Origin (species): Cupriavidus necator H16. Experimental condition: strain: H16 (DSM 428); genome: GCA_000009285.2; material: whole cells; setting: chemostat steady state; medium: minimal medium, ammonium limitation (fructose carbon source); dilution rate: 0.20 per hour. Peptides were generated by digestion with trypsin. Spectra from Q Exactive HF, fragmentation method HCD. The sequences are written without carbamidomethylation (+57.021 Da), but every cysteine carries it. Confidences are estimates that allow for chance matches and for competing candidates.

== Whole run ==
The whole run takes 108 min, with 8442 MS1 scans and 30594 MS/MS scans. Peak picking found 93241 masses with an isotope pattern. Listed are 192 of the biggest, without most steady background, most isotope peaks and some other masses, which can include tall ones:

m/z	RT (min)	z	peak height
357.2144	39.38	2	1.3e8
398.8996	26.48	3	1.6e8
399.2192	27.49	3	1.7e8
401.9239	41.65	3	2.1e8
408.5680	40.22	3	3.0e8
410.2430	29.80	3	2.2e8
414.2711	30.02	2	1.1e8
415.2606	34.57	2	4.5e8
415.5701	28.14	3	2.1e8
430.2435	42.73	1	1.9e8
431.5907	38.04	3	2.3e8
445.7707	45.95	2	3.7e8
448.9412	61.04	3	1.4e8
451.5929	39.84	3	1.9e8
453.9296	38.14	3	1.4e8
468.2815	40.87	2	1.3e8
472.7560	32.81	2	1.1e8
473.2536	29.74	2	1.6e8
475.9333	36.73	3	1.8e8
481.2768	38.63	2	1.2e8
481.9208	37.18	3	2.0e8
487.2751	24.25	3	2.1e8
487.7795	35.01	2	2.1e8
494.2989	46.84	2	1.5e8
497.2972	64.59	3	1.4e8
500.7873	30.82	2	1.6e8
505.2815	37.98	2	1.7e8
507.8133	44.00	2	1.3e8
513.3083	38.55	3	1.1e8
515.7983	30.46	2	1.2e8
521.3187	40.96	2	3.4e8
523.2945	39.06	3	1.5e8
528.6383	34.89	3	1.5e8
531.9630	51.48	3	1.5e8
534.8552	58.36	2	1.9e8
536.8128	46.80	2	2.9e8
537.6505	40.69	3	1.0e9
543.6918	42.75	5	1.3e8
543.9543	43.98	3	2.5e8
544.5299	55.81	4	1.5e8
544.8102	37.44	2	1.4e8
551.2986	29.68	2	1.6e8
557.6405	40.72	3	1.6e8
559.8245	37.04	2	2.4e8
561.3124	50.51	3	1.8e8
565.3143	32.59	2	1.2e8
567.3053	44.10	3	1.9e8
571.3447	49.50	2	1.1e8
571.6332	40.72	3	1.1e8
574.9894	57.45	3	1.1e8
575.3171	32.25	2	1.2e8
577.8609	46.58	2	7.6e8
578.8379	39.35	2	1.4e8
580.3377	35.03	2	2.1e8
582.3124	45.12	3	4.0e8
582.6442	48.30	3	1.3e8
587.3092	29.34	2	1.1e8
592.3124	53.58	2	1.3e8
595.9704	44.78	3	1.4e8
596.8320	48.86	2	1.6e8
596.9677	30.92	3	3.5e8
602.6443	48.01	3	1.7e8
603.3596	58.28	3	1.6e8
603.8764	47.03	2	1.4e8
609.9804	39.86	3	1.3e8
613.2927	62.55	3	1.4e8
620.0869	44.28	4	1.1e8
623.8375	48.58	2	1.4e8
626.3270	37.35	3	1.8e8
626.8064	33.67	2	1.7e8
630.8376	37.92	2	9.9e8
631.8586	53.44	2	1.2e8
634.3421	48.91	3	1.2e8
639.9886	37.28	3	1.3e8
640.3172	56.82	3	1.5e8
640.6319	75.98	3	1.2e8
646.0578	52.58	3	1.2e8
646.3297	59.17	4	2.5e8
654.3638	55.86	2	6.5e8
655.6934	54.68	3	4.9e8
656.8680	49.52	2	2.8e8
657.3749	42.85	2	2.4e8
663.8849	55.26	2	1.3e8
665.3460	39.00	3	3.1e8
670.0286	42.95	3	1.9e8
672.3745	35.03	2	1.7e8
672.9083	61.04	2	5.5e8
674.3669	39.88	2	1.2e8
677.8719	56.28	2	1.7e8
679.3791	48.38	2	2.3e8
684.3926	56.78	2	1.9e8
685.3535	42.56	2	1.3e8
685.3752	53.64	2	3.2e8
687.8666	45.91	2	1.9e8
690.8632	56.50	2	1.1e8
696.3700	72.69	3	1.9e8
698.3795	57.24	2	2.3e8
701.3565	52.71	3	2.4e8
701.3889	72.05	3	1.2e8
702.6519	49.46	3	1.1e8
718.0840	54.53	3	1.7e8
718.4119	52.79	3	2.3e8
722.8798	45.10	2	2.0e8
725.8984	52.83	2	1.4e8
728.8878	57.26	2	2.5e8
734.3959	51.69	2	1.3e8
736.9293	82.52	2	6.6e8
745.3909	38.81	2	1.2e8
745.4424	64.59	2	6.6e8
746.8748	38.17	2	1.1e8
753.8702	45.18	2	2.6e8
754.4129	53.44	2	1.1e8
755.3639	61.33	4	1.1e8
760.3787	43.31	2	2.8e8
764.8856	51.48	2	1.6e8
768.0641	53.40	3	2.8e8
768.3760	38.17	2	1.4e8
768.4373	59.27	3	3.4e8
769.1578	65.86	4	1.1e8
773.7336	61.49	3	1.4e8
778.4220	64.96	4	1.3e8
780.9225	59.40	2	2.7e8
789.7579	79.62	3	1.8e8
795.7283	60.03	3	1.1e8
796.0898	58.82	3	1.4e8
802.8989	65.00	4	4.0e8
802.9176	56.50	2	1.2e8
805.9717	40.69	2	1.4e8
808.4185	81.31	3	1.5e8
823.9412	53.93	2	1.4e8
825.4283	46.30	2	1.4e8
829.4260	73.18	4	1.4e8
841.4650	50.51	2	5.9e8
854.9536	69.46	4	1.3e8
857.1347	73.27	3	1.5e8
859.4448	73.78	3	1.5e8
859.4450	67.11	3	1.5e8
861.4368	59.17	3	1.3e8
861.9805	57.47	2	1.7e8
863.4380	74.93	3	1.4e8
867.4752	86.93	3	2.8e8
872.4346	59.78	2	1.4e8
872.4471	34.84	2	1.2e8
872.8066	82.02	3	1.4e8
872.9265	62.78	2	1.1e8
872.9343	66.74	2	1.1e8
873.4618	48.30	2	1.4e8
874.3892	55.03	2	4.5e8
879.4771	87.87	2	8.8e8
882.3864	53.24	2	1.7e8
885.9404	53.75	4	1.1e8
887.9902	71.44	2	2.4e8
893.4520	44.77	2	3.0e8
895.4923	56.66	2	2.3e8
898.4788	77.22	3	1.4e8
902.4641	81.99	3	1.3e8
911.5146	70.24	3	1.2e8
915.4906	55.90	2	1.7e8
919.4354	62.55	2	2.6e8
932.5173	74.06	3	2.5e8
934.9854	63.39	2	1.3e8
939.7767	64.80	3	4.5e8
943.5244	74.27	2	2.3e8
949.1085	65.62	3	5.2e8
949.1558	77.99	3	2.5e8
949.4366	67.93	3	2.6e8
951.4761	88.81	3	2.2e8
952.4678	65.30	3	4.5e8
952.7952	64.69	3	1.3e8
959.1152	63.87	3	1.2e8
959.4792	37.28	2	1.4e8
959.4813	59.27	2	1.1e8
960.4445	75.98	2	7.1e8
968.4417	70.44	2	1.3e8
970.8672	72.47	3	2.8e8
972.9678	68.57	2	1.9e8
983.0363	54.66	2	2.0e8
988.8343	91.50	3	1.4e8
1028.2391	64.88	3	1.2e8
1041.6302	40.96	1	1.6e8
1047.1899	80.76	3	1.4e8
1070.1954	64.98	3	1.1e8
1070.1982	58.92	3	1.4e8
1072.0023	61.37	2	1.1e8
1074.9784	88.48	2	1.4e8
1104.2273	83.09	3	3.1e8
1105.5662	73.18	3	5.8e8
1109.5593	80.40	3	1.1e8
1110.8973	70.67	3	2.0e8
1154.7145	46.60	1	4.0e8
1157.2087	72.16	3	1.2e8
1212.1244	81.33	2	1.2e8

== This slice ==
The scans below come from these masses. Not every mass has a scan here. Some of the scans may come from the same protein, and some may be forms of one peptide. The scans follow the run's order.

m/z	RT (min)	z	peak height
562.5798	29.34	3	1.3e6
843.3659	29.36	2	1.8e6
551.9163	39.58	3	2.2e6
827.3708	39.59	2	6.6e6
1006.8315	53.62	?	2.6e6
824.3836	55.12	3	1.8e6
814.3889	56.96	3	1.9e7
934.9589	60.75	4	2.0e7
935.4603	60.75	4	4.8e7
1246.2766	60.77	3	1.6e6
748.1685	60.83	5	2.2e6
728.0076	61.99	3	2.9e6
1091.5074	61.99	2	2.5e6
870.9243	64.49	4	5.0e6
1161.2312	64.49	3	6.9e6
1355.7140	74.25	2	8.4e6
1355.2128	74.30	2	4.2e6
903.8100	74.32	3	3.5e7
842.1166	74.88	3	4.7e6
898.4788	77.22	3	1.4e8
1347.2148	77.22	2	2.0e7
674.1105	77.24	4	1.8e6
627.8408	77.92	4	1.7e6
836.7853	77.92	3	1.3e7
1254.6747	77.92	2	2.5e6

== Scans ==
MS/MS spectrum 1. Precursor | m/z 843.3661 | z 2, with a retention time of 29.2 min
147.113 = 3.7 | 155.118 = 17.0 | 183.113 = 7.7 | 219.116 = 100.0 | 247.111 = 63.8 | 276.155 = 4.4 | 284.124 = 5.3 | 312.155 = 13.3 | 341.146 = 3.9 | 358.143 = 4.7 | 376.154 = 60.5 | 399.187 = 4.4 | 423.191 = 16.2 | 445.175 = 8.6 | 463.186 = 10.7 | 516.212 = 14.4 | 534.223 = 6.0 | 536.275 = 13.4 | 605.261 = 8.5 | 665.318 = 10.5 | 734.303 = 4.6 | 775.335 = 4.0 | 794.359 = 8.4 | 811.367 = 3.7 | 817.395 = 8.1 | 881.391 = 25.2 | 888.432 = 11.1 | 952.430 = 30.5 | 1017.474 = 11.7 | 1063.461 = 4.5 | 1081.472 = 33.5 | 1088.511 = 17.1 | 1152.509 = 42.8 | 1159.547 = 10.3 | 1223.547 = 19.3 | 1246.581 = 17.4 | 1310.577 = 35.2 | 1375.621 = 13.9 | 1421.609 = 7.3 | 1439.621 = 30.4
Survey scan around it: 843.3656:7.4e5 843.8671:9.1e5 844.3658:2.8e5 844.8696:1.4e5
Rank 1: M(+15.99)VESAAEASEELM(+15.99)EK
Est. probability: 0.99
Alternatives: none in contention
From: Elongation factor G (fusA, Q0K611)
Interpreted peaks:
147.113: y1
183.113: b2-CH4SO
219.116: a2
247.111: b2
276.155: y2
312.155: b3-CH4SO
358.143: b3-H2O
376.154: b3
399.187: b4-CH4SO
423.191: y3
445.175: b4-H2O
463.186: b4
516.212: b5-H2O
534.223: b5
536.275: y4
605.261: b6
665.318: y5
734.303: b7
794.359: y6
811.367: precursor-CH4SO++
817.395: y7-CH4SO
881.391: y7
888.432: y8-CH4SO
952.430: y8
1017.474: y9-CH4SO
1063.461: y9-H2O
1081.472: y9
1088.511: y10-CH4SO
1152.509: y10
1159.547: y11-CH4SO
1223.547: y11
1246.581: y12-CH4SO
1310.577: y12
1375.621: y13-CH4SO
1421.609: y13-H2O
1439.621: y13

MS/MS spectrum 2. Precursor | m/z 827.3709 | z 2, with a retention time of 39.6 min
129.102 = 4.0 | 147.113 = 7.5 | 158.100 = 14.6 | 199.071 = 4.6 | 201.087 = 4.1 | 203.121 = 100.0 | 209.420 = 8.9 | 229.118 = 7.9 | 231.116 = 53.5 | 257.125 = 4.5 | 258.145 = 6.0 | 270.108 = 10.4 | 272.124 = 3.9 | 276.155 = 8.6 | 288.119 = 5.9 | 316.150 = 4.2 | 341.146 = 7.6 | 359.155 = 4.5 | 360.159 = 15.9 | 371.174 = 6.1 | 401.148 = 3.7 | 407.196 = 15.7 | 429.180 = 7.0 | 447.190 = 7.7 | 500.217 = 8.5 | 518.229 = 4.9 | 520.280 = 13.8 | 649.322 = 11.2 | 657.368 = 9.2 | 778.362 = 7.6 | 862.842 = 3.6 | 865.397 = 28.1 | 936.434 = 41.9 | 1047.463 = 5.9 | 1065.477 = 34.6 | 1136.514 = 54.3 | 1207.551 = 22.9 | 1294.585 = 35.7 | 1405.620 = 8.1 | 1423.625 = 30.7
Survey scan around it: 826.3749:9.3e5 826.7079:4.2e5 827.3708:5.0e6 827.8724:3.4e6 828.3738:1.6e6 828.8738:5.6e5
Rank 1: MVESAAEASEELMEK
Est. probability: 0.99
Alternatives: none in contention
From: Elongation factor G (fusA, Q0K611)
Interpreted peaks:
129.102: y1-H2O
147.113: y1
201.087: internal AE
203.121: a2
229.118: internal VE
231.116: b2
258.145: y2-H2O
270.108: internal ESA-H2O
272.124: internal AAE
276.155: y2
288.119: internal ESA
316.150: internal VES
359.155: internal ESAA
360.159: b3
407.196: y3
429.180: b4-H2O
447.190: b4
500.217: b5-H2O
518.229: b5
520.280: y4
649.322: y5
778.362: y6
865.397: y7
936.434: y8
1047.463: y9-H2O
1065.477: y9
1136.514: y10
1207.551: y11
1294.585: y12
1405.620: y13-H2O
1423.625: y13

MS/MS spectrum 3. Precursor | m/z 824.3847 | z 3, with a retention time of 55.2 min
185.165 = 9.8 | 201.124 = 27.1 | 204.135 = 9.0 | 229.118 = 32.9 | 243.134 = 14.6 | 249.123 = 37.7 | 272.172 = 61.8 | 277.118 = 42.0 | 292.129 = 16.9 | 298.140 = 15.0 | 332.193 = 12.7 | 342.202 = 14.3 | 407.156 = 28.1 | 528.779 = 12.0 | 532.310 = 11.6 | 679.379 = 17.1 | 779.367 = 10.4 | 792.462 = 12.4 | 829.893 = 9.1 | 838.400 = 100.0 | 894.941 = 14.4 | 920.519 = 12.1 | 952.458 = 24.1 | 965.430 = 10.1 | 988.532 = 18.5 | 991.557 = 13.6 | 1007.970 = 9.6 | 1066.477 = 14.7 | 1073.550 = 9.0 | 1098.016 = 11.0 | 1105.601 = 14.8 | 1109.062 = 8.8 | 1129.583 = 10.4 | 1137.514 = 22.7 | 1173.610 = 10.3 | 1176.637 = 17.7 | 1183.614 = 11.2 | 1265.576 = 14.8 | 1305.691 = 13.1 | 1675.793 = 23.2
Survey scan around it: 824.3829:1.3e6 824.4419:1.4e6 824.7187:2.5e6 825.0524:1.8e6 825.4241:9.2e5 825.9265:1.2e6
Rank 1: FEYQDIPAELQATADEW(+31.99)REK
Est. probability: 0.35
Alternatives: none in contention
From: Elongation factor G (fusA, Q0K611), if the peptide is right
Interpreted peaks:
201.124: internal DI-CO
229.118: internal DI
243.134: internal EL
249.123: a2
277.118: b2
292.129: internal YQ
298.140: internal PAE
407.156: internal YQD
779.367: y5
829.893: y14-NH3++
838.400: y14++
894.941: y15++
952.458: y16++
965.430: y7
1007.970: y17-NH3++
1066.477: y8
1098.016: y18++
1137.514: y9
1265.576: y10
1675.793: y14

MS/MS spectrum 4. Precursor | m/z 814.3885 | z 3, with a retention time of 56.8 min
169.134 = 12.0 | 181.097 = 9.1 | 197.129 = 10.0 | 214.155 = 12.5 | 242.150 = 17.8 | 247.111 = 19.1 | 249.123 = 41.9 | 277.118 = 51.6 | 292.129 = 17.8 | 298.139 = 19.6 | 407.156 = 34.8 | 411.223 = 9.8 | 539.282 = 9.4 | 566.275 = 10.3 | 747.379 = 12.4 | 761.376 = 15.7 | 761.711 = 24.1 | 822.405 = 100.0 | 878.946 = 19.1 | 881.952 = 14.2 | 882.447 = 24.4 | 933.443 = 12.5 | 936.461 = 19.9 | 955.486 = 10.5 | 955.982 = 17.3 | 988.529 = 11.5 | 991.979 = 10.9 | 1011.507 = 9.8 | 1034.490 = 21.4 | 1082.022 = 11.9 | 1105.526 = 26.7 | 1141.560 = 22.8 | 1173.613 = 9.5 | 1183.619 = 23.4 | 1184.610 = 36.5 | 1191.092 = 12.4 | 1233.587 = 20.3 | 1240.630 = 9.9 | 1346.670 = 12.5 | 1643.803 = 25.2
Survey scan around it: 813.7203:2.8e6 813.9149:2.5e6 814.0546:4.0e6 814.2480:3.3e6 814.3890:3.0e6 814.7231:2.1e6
Rank 1: FEYQDIPAELQATADEWREK at M+2
Est. probability: 0.99
Alternatives: none in contention
From: Elongation factor G (fusA, Q0K611)
Interpreted peaks:
214.155: internal LQ-CO
242.150: internal LQ
249.123: a2
277.118: b2
292.129: internal YQ
298.139: internal PAE
407.156: internal YQD
411.223: internal IPAE
539.282: internal PAELQ
747.379: y5
822.405: y14++
878.946: y15++
933.443: y7
936.461: y16++
991.979: y17-NH3++
1034.490: y8
1082.022: y18++
1105.526: y9
1233.587: y10
1346.670: y11
1643.803: y14

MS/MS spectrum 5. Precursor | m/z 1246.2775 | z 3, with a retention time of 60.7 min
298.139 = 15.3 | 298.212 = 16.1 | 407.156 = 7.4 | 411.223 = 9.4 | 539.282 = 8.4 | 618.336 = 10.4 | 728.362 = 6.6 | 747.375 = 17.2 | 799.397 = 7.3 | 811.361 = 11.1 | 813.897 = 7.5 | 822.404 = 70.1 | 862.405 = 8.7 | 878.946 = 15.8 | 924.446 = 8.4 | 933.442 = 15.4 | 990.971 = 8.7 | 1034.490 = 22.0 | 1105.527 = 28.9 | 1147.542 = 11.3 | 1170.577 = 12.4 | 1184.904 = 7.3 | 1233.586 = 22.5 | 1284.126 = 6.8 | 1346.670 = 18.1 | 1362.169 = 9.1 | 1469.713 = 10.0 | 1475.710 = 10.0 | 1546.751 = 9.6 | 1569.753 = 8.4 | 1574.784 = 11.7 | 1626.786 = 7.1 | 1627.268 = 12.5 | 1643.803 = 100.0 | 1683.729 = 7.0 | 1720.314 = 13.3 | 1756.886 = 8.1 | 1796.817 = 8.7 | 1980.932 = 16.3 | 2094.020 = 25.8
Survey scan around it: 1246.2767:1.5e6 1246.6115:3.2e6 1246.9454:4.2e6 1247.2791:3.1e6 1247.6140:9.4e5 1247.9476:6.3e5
Rank 1: AIIWDEASQGVKFEYQDIPAELQATADEWREK
Est. probability: 0.99
Alternatives: none in contention
From: Elongation factor G (fusA, Q0K611)
Interpreted peaks:
298.139: internal PAE
298.212: b3
407.156: internal YQD
411.223: internal IPAE
539.282: internal PAELQ
618.336: y4
728.362: b6
747.375: y5
799.397: b7
813.897: y14-NH3++
822.404: y14++
862.405: y6
878.946: y15++
924.446: b16-H2O++
933.442: y7
990.971: b17++
1034.490: y8
1105.527: y9
1170.577: b11
1184.904: y30+++
1233.586: y10
1284.126: y21++
1346.670: y11
1362.169: y23++
1469.713: y25++
1475.710: y12
1546.751: y13
1569.753: y27++
1574.784: b14
1626.786: y14-NH3
1627.268: y28++
1643.803: y14
1720.314: y29++
1756.886: y15
1980.932: b17
2094.020: b18

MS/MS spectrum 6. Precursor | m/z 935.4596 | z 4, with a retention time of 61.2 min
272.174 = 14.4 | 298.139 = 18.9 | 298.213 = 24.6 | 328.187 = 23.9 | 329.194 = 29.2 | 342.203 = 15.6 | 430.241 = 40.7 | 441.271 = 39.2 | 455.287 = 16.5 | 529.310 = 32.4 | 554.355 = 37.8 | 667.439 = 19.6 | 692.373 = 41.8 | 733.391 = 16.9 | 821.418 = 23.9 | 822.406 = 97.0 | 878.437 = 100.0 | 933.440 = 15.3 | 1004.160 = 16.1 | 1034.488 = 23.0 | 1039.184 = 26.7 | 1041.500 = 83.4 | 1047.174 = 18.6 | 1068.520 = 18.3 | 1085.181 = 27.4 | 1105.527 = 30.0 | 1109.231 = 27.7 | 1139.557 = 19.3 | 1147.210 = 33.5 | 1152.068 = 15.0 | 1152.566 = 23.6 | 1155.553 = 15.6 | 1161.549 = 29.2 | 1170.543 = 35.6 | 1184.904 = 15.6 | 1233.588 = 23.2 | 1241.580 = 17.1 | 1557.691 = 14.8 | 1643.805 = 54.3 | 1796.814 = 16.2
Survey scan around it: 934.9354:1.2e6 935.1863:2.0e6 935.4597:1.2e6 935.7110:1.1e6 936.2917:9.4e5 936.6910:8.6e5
Rank 1: AIIWDEASQGVKFEYQDIPAELQATADEWREK at M+2
Est. probability: 0.90
Alternatives: none in contention
From: Elongation factor G (fusA, Q0K611)
Interpreted peaks:
298.139: internal PAE
298.213: b3
822.406: y14++
933.440: y7
1034.488: y8
1085.181: y28+++
1105.527: y9
1147.210: y29+++
1152.566: b11-H2O
1184.904: y30+++
1233.588: y10
1643.805: y14

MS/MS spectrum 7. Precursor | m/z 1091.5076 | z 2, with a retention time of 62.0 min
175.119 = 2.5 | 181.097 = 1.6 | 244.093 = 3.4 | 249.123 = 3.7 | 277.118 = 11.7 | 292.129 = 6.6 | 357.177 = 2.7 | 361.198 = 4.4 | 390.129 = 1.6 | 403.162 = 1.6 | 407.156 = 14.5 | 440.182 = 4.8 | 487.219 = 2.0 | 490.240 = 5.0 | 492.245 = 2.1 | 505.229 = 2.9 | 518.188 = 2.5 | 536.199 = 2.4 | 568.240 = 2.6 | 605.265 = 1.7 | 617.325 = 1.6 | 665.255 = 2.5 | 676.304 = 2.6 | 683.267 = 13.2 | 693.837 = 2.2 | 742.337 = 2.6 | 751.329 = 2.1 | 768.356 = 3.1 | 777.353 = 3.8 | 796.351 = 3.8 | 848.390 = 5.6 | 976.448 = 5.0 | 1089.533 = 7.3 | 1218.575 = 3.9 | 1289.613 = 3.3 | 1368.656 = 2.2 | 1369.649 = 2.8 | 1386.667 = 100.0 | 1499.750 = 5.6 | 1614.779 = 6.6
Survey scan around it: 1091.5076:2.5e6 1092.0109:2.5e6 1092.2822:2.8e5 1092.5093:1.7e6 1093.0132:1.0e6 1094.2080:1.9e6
Rank 1: FEYQDIPAELQATADEWR
Est. probability: 0.99
Alternatives: none in contention
From: Elongation factor G (fusA, Q0K611)
Interpreted peaks:
175.119: y1
244.093: internal QD
249.123: a2
277.118: b2
292.129: internal YQ
357.177: internal QDI
361.198: y2
407.156: internal YQD
440.182: b3
490.240: y3
536.199: internal EYQD
568.240: b4
605.265: y4
665.255: b5-H2O
676.304: y5
683.267: b5
693.837: y12++
768.356: a6
777.353: y6
796.351: b6
848.390: y7
976.448: y8
1089.533: y9
1218.575: y10
1289.613: y11
1368.656: y12-H2O
1369.649: y12-NH3
1386.667: y12
1499.750: y13
1614.779: y14

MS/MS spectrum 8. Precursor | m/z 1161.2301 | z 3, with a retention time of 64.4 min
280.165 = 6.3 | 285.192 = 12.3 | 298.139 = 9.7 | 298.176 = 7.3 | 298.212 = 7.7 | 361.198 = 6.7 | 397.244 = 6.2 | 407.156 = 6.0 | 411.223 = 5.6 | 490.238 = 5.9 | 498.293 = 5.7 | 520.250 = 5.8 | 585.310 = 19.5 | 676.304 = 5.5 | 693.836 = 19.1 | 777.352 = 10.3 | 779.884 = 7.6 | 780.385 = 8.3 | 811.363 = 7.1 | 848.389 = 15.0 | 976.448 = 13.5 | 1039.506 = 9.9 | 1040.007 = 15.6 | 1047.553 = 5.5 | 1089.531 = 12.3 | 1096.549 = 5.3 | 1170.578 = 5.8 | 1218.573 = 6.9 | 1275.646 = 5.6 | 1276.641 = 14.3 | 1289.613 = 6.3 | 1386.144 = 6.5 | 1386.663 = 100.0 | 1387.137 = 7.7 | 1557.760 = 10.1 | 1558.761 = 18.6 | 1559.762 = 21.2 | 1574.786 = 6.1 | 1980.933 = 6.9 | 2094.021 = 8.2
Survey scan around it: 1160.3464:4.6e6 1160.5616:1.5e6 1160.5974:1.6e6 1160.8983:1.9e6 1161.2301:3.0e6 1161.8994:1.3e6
Rank 1: AIIWDEASQGVKFEYQDIPAELQATADEWR at M+2
Est. probability: 0.90
Alternatives: none in contention
From: Elongation factor G (fusA, Q0K611)
Interpreted peaks:
285.192: internal GVK
298.139: internal PAE
298.212: b3
361.198: y2
407.156: internal YQD
411.223: internal IPAE
490.238: y3
676.304: y5
693.836: y12++
777.352: y6
848.389: y7
976.448: y8
1089.531: y9
1170.578: b11
1218.573: y10
1289.613: y11
1386.663: y12
1557.760: b14-NH3
1558.761: b14-NH3 iso1
1559.762: b14-NH3 iso2
1574.786: b14
1980.933: b17
2094.021: b18

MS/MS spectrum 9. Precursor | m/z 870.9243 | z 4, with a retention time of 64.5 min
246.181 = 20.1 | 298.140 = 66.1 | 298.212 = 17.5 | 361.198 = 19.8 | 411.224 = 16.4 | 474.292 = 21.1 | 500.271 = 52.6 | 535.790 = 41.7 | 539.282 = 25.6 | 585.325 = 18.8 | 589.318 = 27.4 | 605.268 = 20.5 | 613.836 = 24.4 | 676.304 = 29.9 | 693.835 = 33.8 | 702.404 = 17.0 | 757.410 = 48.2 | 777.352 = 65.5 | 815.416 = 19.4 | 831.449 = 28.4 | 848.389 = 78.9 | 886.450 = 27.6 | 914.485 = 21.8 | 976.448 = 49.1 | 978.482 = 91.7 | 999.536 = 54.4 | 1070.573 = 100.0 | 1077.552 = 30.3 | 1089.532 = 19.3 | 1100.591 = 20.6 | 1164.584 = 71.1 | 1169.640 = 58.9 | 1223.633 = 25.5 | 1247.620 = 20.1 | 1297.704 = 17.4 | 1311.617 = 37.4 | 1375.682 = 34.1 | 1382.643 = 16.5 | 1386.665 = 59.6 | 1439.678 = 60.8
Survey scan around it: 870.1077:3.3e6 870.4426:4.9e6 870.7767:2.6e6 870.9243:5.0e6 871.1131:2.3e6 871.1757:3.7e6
Rank 1: AIIWDEASQGVKFEYQDIPAELQATADEWR at M+1
Est. probability: 0.90
Alternatives: none in contention
From: Elongation factor G (fusA, Q0K611)
Interpreted peaks:
298.140: internal PAE
298.212: b3
361.198: y2
411.224: internal IPAE
539.282: internal PAELQ
605.268: y4
676.304: y5
693.835: y12++
777.352: y6
848.389: y7
976.448: y8
1089.532: y9
1386.665: y12

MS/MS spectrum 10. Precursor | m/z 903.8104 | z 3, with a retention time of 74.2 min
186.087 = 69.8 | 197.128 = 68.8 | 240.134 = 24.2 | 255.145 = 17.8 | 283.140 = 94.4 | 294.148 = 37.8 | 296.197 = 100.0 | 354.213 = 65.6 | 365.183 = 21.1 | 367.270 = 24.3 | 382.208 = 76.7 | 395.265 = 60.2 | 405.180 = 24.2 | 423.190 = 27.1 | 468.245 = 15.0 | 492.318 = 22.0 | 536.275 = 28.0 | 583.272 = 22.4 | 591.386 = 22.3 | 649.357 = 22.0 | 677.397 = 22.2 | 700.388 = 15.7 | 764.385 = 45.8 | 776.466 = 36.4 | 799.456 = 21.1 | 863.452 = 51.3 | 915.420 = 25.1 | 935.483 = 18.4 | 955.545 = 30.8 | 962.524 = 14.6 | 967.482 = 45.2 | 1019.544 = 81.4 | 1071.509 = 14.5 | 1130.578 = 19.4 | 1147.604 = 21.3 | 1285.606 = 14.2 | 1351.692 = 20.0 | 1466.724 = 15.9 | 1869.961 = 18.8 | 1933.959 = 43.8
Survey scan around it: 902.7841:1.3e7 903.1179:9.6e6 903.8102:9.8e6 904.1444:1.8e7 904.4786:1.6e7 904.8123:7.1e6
Rank 1: ANPVPVVVPIGAEDGFQGVVDLLEM(+15.99)K
Est. probability: 0.99
Alternatives: none in contention
From: Elongation factor G (fusA, Q0K611)
Interpreted peaks:
186.087: b2
197.128: internal PV
255.145: a3
283.140: b3
294.148: y2
296.197: internal VPV
354.213: a4
365.183: b4-NH3
382.208: b4
395.265: internal VPVV
405.180: y3-H2O
423.190: y3
468.245: internal PIGAE
492.318: internal PVPVV
536.275: y4
583.272: internal PIGAED
591.386: internal PVPVVV
649.357: y5
677.397: b7
700.388: y6-CH4SO
764.385: y6
776.466: b8
799.456: y7-CH4SO
863.452: y7
935.483: y18-CH4SO++
955.545: y9-CH4SO
962.524: y8
967.482: y18++
1019.544: y9
1130.578: y10-NH3
1147.604: y10
1351.692: y12
1466.724: y13
1869.961: y18-CH4SO
1933.959: y18

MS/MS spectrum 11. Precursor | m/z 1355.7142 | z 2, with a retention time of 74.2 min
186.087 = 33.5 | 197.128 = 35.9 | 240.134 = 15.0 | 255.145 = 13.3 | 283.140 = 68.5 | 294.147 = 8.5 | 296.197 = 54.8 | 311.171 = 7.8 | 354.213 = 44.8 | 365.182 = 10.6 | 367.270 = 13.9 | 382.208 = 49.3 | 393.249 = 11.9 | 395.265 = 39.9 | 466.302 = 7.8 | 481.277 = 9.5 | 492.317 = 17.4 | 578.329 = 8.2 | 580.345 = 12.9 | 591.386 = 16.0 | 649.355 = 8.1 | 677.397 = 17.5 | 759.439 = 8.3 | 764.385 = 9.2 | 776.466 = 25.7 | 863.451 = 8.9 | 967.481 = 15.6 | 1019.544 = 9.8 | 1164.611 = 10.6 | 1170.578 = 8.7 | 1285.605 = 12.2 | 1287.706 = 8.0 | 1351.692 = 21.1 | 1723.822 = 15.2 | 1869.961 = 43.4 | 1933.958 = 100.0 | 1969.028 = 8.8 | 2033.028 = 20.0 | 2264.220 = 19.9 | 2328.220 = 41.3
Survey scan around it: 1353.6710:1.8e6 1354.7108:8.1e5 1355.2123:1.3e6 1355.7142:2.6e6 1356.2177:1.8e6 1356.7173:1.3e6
Rank 1: ANPVPVVVPIGAEDGFQGVVDLLEM(+15.99)K at M+1
Est. probability: 0.99
Alternatives: none in contention
From: Elongation factor G (fusA, Q0K611)
Interpreted peaks:
186.087: b2
197.128: internal PV
255.145: a3
283.140: b3
294.147: y2
296.197: internal VPV
311.171: internal NPV
354.213: a4
365.182: b4-NH3
382.208: b4
393.249: internal PVPV
395.265: internal VPVV
492.317: internal PVPVV
578.329: b6
591.386: internal PVPVVV
649.355: y5
677.397: b7
759.439: b8-NH3
764.385: y6
776.466: b8
863.451: y7
967.481: y18++
1019.544: y9
1164.611: y22++
1351.692: y12
1723.822: y16
1869.961: y18-CH4SO
1933.958: y18
1969.028: y19-CH4SO
2033.028: y19
2264.220: y22-CH4SO
2328.220: y22

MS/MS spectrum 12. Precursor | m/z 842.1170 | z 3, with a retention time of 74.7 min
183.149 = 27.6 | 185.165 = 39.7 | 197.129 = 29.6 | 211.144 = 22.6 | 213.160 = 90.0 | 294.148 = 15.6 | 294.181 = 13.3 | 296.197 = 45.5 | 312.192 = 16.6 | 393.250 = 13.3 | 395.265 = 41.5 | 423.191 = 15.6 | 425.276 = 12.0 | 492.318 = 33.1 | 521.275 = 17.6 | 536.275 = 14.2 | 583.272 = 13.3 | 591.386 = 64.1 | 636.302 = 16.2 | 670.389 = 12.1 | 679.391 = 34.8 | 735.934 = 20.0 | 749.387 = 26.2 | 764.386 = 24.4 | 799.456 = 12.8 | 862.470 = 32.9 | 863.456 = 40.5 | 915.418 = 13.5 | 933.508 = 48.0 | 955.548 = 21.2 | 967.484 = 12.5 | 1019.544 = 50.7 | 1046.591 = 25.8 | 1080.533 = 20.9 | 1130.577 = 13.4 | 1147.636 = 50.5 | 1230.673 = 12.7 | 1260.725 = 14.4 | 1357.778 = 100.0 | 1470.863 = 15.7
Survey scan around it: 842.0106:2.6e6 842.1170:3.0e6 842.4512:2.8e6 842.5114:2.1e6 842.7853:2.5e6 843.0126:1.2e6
Compared with scan 10, this peptide measures about 185.08 Da lighter. Shared peaks include that scan's y2, y3, y4, y6, y7, y9 and y18++. Moved by the same mass: that scan's b4 to 197.129 (b2 here), b7 to 492.318 (b5 here), b8 to 591.386 (b6 here).
Rank 1: PVPVVVPIGAEDGFQGVVDLLEM(+15.99)K
Est. probability: 0.99
Alternatives: none in contention
From: Elongation factor G (fusA, Q0K611)
Interpreted peaks:
197.129: b2
294.148: y2
294.181: b3
296.197: internal VPV
393.250: b4
395.265: internal VPVV
423.191: y3
492.318: b5
536.275: y4
583.272: internal PIGAED
591.386: b6
764.386: y6
799.456: y7-CH4SO
863.456: y7
955.548: y9-CH4SO
967.484: y18++
1019.544: y9
1130.577: y10-NH3
1230.673: b13

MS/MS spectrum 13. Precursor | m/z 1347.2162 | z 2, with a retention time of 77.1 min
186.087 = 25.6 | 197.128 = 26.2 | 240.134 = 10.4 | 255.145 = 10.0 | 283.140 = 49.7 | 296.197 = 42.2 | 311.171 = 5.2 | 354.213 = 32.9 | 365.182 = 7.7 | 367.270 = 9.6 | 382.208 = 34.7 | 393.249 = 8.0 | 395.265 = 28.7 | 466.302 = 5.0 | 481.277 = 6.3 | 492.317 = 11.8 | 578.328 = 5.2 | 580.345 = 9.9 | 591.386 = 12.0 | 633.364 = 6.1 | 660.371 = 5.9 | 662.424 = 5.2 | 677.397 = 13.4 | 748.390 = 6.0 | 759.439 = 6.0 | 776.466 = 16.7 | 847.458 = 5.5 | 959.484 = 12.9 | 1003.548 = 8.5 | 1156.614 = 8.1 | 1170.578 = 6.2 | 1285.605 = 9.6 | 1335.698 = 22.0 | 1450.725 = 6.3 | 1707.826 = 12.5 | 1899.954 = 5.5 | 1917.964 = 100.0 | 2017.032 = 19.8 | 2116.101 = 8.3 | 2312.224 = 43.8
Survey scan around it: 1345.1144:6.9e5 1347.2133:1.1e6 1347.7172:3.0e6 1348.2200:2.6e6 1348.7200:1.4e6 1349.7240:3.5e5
Compared with scan 10, the neutral mass is about 15.99 Da lighter. The peaks in common include scan 10's b2, b3, b4, b7 and b8. Shifted by that mass: scan 10's y5 to 633.364, y6 to 748.390, y7 to 847.458, y9 to 1003.548, y12 to 1335.698.
Rank 1: ANPVPVVVPIGAEDGFQGVVDLLEMK
Est. probability: 0.99
Alternatives: none in contention
From: Elongation factor G (fusA, Q0K611)
Interpreted peaks:
186.087: b2
197.128: internal PV
255.145: a3
283.140: b3
296.197: internal VPV
311.171: internal NPV
354.213: a4
365.182: b4-NH3
382.208: b4
393.249: internal PVPV
395.265: internal VPVV
492.317: internal PVPVV
578.328: b6
591.386: internal PVPVVV
633.364: y5
660.371: b7-NH3
677.397: b7
748.390: y6
759.439: b8-NH3
776.466: b8
847.458: y7
959.484: y18++
1003.548: y9
1156.614: y22++
1335.698: y12
1450.725: y13
1707.826: y16
1899.954: y18-H2O
1917.964: y18
2017.032: y19
2116.101: y20
2312.224: y22

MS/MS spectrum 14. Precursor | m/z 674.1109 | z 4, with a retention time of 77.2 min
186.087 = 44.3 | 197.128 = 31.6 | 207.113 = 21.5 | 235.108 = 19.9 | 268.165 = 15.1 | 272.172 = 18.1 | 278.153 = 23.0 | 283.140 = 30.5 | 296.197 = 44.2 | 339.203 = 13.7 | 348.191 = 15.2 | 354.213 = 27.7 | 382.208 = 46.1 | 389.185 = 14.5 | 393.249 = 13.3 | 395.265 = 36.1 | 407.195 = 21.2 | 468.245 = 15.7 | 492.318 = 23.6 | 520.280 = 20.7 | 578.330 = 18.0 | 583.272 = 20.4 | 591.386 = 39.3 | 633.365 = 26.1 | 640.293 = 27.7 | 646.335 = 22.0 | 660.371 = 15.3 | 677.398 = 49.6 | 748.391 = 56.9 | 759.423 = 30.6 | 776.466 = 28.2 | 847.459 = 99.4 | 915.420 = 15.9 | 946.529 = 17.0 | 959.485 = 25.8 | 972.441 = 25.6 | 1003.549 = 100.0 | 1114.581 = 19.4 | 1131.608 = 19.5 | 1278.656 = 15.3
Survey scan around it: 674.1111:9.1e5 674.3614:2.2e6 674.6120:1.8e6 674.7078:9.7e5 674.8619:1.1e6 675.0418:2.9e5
The same neutral mass as scan 13, in a different charge state and at about the same time. The peaks in common include that scan's b6, b7, b8, y5, y6, y7, y9 and y18++.
Rank 1: ANPVPVVVPIGAEDGFQGVVDLLEMK
Est. probability: 0.99
Alternatives: none in contention
From: Elongation factor G (fusA, Q0K611)
Interpreted peaks:
186.087: b2
197.128: internal PV
268.165: internal PIG
278.153: y2
283.140: b3
296.197: internal VPV
339.203: internal PIGA
354.213: a4
382.208: b4
389.185: y3-H2O
393.249: internal PVPV
395.265: internal VPVV
407.195: y3
468.245: internal PIGAE
492.318: internal PVPVV
520.280: y4
578.330: b6
583.272: internal PIGAED
591.386: internal PVPVVV
633.365: y5
660.371: b7-NH3
677.398: b7
748.391: y6
776.466: b8
847.459: y7
946.529: y8
959.485: y18++
1003.549: y9
1114.581: y10-NH3
1131.608: y10

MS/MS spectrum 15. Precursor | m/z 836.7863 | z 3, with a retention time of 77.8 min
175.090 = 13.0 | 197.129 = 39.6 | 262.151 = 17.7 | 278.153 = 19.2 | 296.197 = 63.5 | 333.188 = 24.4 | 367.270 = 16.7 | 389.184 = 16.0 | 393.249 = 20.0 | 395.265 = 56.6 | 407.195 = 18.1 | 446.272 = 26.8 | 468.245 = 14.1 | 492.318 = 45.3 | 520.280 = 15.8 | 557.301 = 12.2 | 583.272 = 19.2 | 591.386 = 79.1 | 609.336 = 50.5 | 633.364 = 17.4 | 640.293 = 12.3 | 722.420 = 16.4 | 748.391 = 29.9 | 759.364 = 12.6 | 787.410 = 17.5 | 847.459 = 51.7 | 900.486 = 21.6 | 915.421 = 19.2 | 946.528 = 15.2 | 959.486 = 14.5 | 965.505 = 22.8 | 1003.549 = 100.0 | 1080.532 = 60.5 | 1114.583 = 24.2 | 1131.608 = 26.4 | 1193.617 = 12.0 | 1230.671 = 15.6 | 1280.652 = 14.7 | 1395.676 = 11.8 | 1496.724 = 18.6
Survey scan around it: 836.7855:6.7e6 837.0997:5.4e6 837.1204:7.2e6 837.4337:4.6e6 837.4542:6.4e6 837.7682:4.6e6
Compared with scan 12, the neutral mass is about 15.99 Da lighter. Shared peaks include that scan's b2, b4, b5, b6 and b13. Moved by the same mass: scan 12's y2 to 278.153, y3 to 407.195, y4 to 520.280, y6 to 748.391, y7 to 847.459.
Rank 1: PVPVVVPIGAEDGFQGVVDLLEMK
Est. probability: 0.99
Alternatives: none in contention
From: Elongation factor G (fusA, Q0K611)
Interpreted peaks:
197.129: b2
278.153: y2
296.197: internal VPV
389.184: y3-H2O
393.249: b4
395.265: internal VPVV
407.195: y3
468.245: internal PIGAE
492.318: b5
520.280: y4
557.301: y10-H2O++
583.272: internal PIGAED
591.386: b6
633.364: y5
748.391: y6
847.459: y7
946.528: y8
959.486: y18++
1003.549: y9
1114.583: y10-NH3
1131.608: y10
1230.671: b13

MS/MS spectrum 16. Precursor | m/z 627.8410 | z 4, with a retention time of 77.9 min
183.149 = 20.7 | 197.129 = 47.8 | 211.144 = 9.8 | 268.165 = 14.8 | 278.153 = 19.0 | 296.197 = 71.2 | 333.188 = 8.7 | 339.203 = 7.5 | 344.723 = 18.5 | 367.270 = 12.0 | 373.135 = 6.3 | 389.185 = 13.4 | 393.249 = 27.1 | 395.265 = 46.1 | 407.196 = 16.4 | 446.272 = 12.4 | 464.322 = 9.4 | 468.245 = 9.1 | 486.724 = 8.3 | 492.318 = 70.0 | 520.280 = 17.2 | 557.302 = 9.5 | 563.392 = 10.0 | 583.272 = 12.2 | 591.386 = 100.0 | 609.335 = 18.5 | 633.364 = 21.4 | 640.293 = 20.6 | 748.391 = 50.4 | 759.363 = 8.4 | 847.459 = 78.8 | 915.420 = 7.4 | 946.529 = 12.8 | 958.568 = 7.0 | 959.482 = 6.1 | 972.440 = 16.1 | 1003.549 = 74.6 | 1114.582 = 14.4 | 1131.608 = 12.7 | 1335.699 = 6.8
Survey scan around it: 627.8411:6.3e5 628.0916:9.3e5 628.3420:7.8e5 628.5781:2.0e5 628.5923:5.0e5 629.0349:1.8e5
Same neutral mass as scan 15, at another charge and at about the same time. Recurring here: scan 15's y4, y5, y6, y7, y8, y9, y10 and y18++.
Rank 1: PVPVVVPIGAEDGFQGVVDLLEMK
Est. probability: 0.99
Alternatives: none in contention
From: Elongation factor G (fusA, Q0K611)
Interpreted peaks:
183.149: internal PI-CO
197.129: b2
211.144: internal PI
268.165: internal PIG
278.153: y2
296.197: internal VPV
339.203: internal PIGA
373.135: internal GAED
389.185: y3-H2O
393.249: b4
395.265: internal VPVV
407.196: y3
464.322: a5
468.245: internal PIGAE
492.318: b5
520.280: y4
557.302: y10-H2O++
563.392: a6
583.272: internal PIGAED
591.386: b6
633.364: y5
748.391: y6
847.459: y7
946.529: y8
959.482: y18++
1003.549: y9
1114.582: y10-NH3
1131.608: y10
1335.699: y12

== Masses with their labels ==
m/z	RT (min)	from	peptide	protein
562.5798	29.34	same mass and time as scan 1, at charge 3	M(+15.99)VESAAEASEELM(+15.99)EK	fusA
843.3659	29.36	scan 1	M(+15.99)VESAAEASEELM(+15.99)EK	fusA
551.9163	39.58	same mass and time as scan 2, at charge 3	MVESAAEASEELMEK	fusA
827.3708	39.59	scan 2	MVESAAEASEELMEK	fusA
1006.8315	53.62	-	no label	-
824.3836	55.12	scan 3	FEYQDIPAELQATADEW(+31.99)REK (only a guess)	fusA, if the peptide is right
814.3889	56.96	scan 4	FEYQDIPAELQATADEWREK at M+2	fusA
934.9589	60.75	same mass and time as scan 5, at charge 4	AIIWDEASQGVKFEYQDIPAELQATADEWREK	fusA
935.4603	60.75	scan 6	AIIWDEASQGVKFEYQDIPAELQATADEWREK at M+2	fusA
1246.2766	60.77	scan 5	AIIWDEASQGVKFEYQDIPAELQATADEWREK	fusA
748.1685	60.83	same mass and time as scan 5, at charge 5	AIIWDEASQGVKFEYQDIPAELQATADEWREK	fusA
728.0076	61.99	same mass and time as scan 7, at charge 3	FEYQDIPAELQATADEWR	fusA
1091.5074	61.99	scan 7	FEYQDIPAELQATADEWR	fusA
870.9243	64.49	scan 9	AIIWDEASQGVKFEYQDIPAELQATADEWR at M+1	fusA
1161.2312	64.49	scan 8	AIIWDEASQGVKFEYQDIPAELQATADEWR at M+2	fusA
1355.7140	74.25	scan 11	ANPVPVVVPIGAEDGFQGVVDLLEM(+15.99)K at M+1	fusA
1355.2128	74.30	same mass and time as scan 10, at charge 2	ANPVPVVVPIGAEDGFQGVVDLLEM(+15.99)K	fusA
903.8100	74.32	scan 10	ANPVPVVVPIGAEDGFQGVVDLLEM(+15.99)K	fusA
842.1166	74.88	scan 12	PVPVVVPIGAEDGFQGVVDLLEM(+15.99)K	fusA
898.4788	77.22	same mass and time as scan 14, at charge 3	ANPVPVVVPIGAEDGFQGVVDLLEMK	fusA
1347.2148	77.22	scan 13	ANPVPVVVPIGAEDGFQGVVDLLEMK	fusA
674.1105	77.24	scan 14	ANPVPVVVPIGAEDGFQGVVDLLEMK	fusA
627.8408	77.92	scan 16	PVPVVVPIGAEDGFQGVVDLLEMK	fusA
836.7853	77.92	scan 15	PVPVVVPIGAEDGFQGVVDLLEMK	fusA
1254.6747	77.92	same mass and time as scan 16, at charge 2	PVPVVVPIGAEDGFQGVVDLLEMK	fusA

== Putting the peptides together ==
- Scans 1, 2, 4, 5, 6, 7, 8, 9, 10, 11, 12, 13, 14, 15 and 16: 7 peptides of Elongation factor G (fusA, Q0K611). These scans cover residues 164-236 of its 702 residues. Scan 3 may belong here too.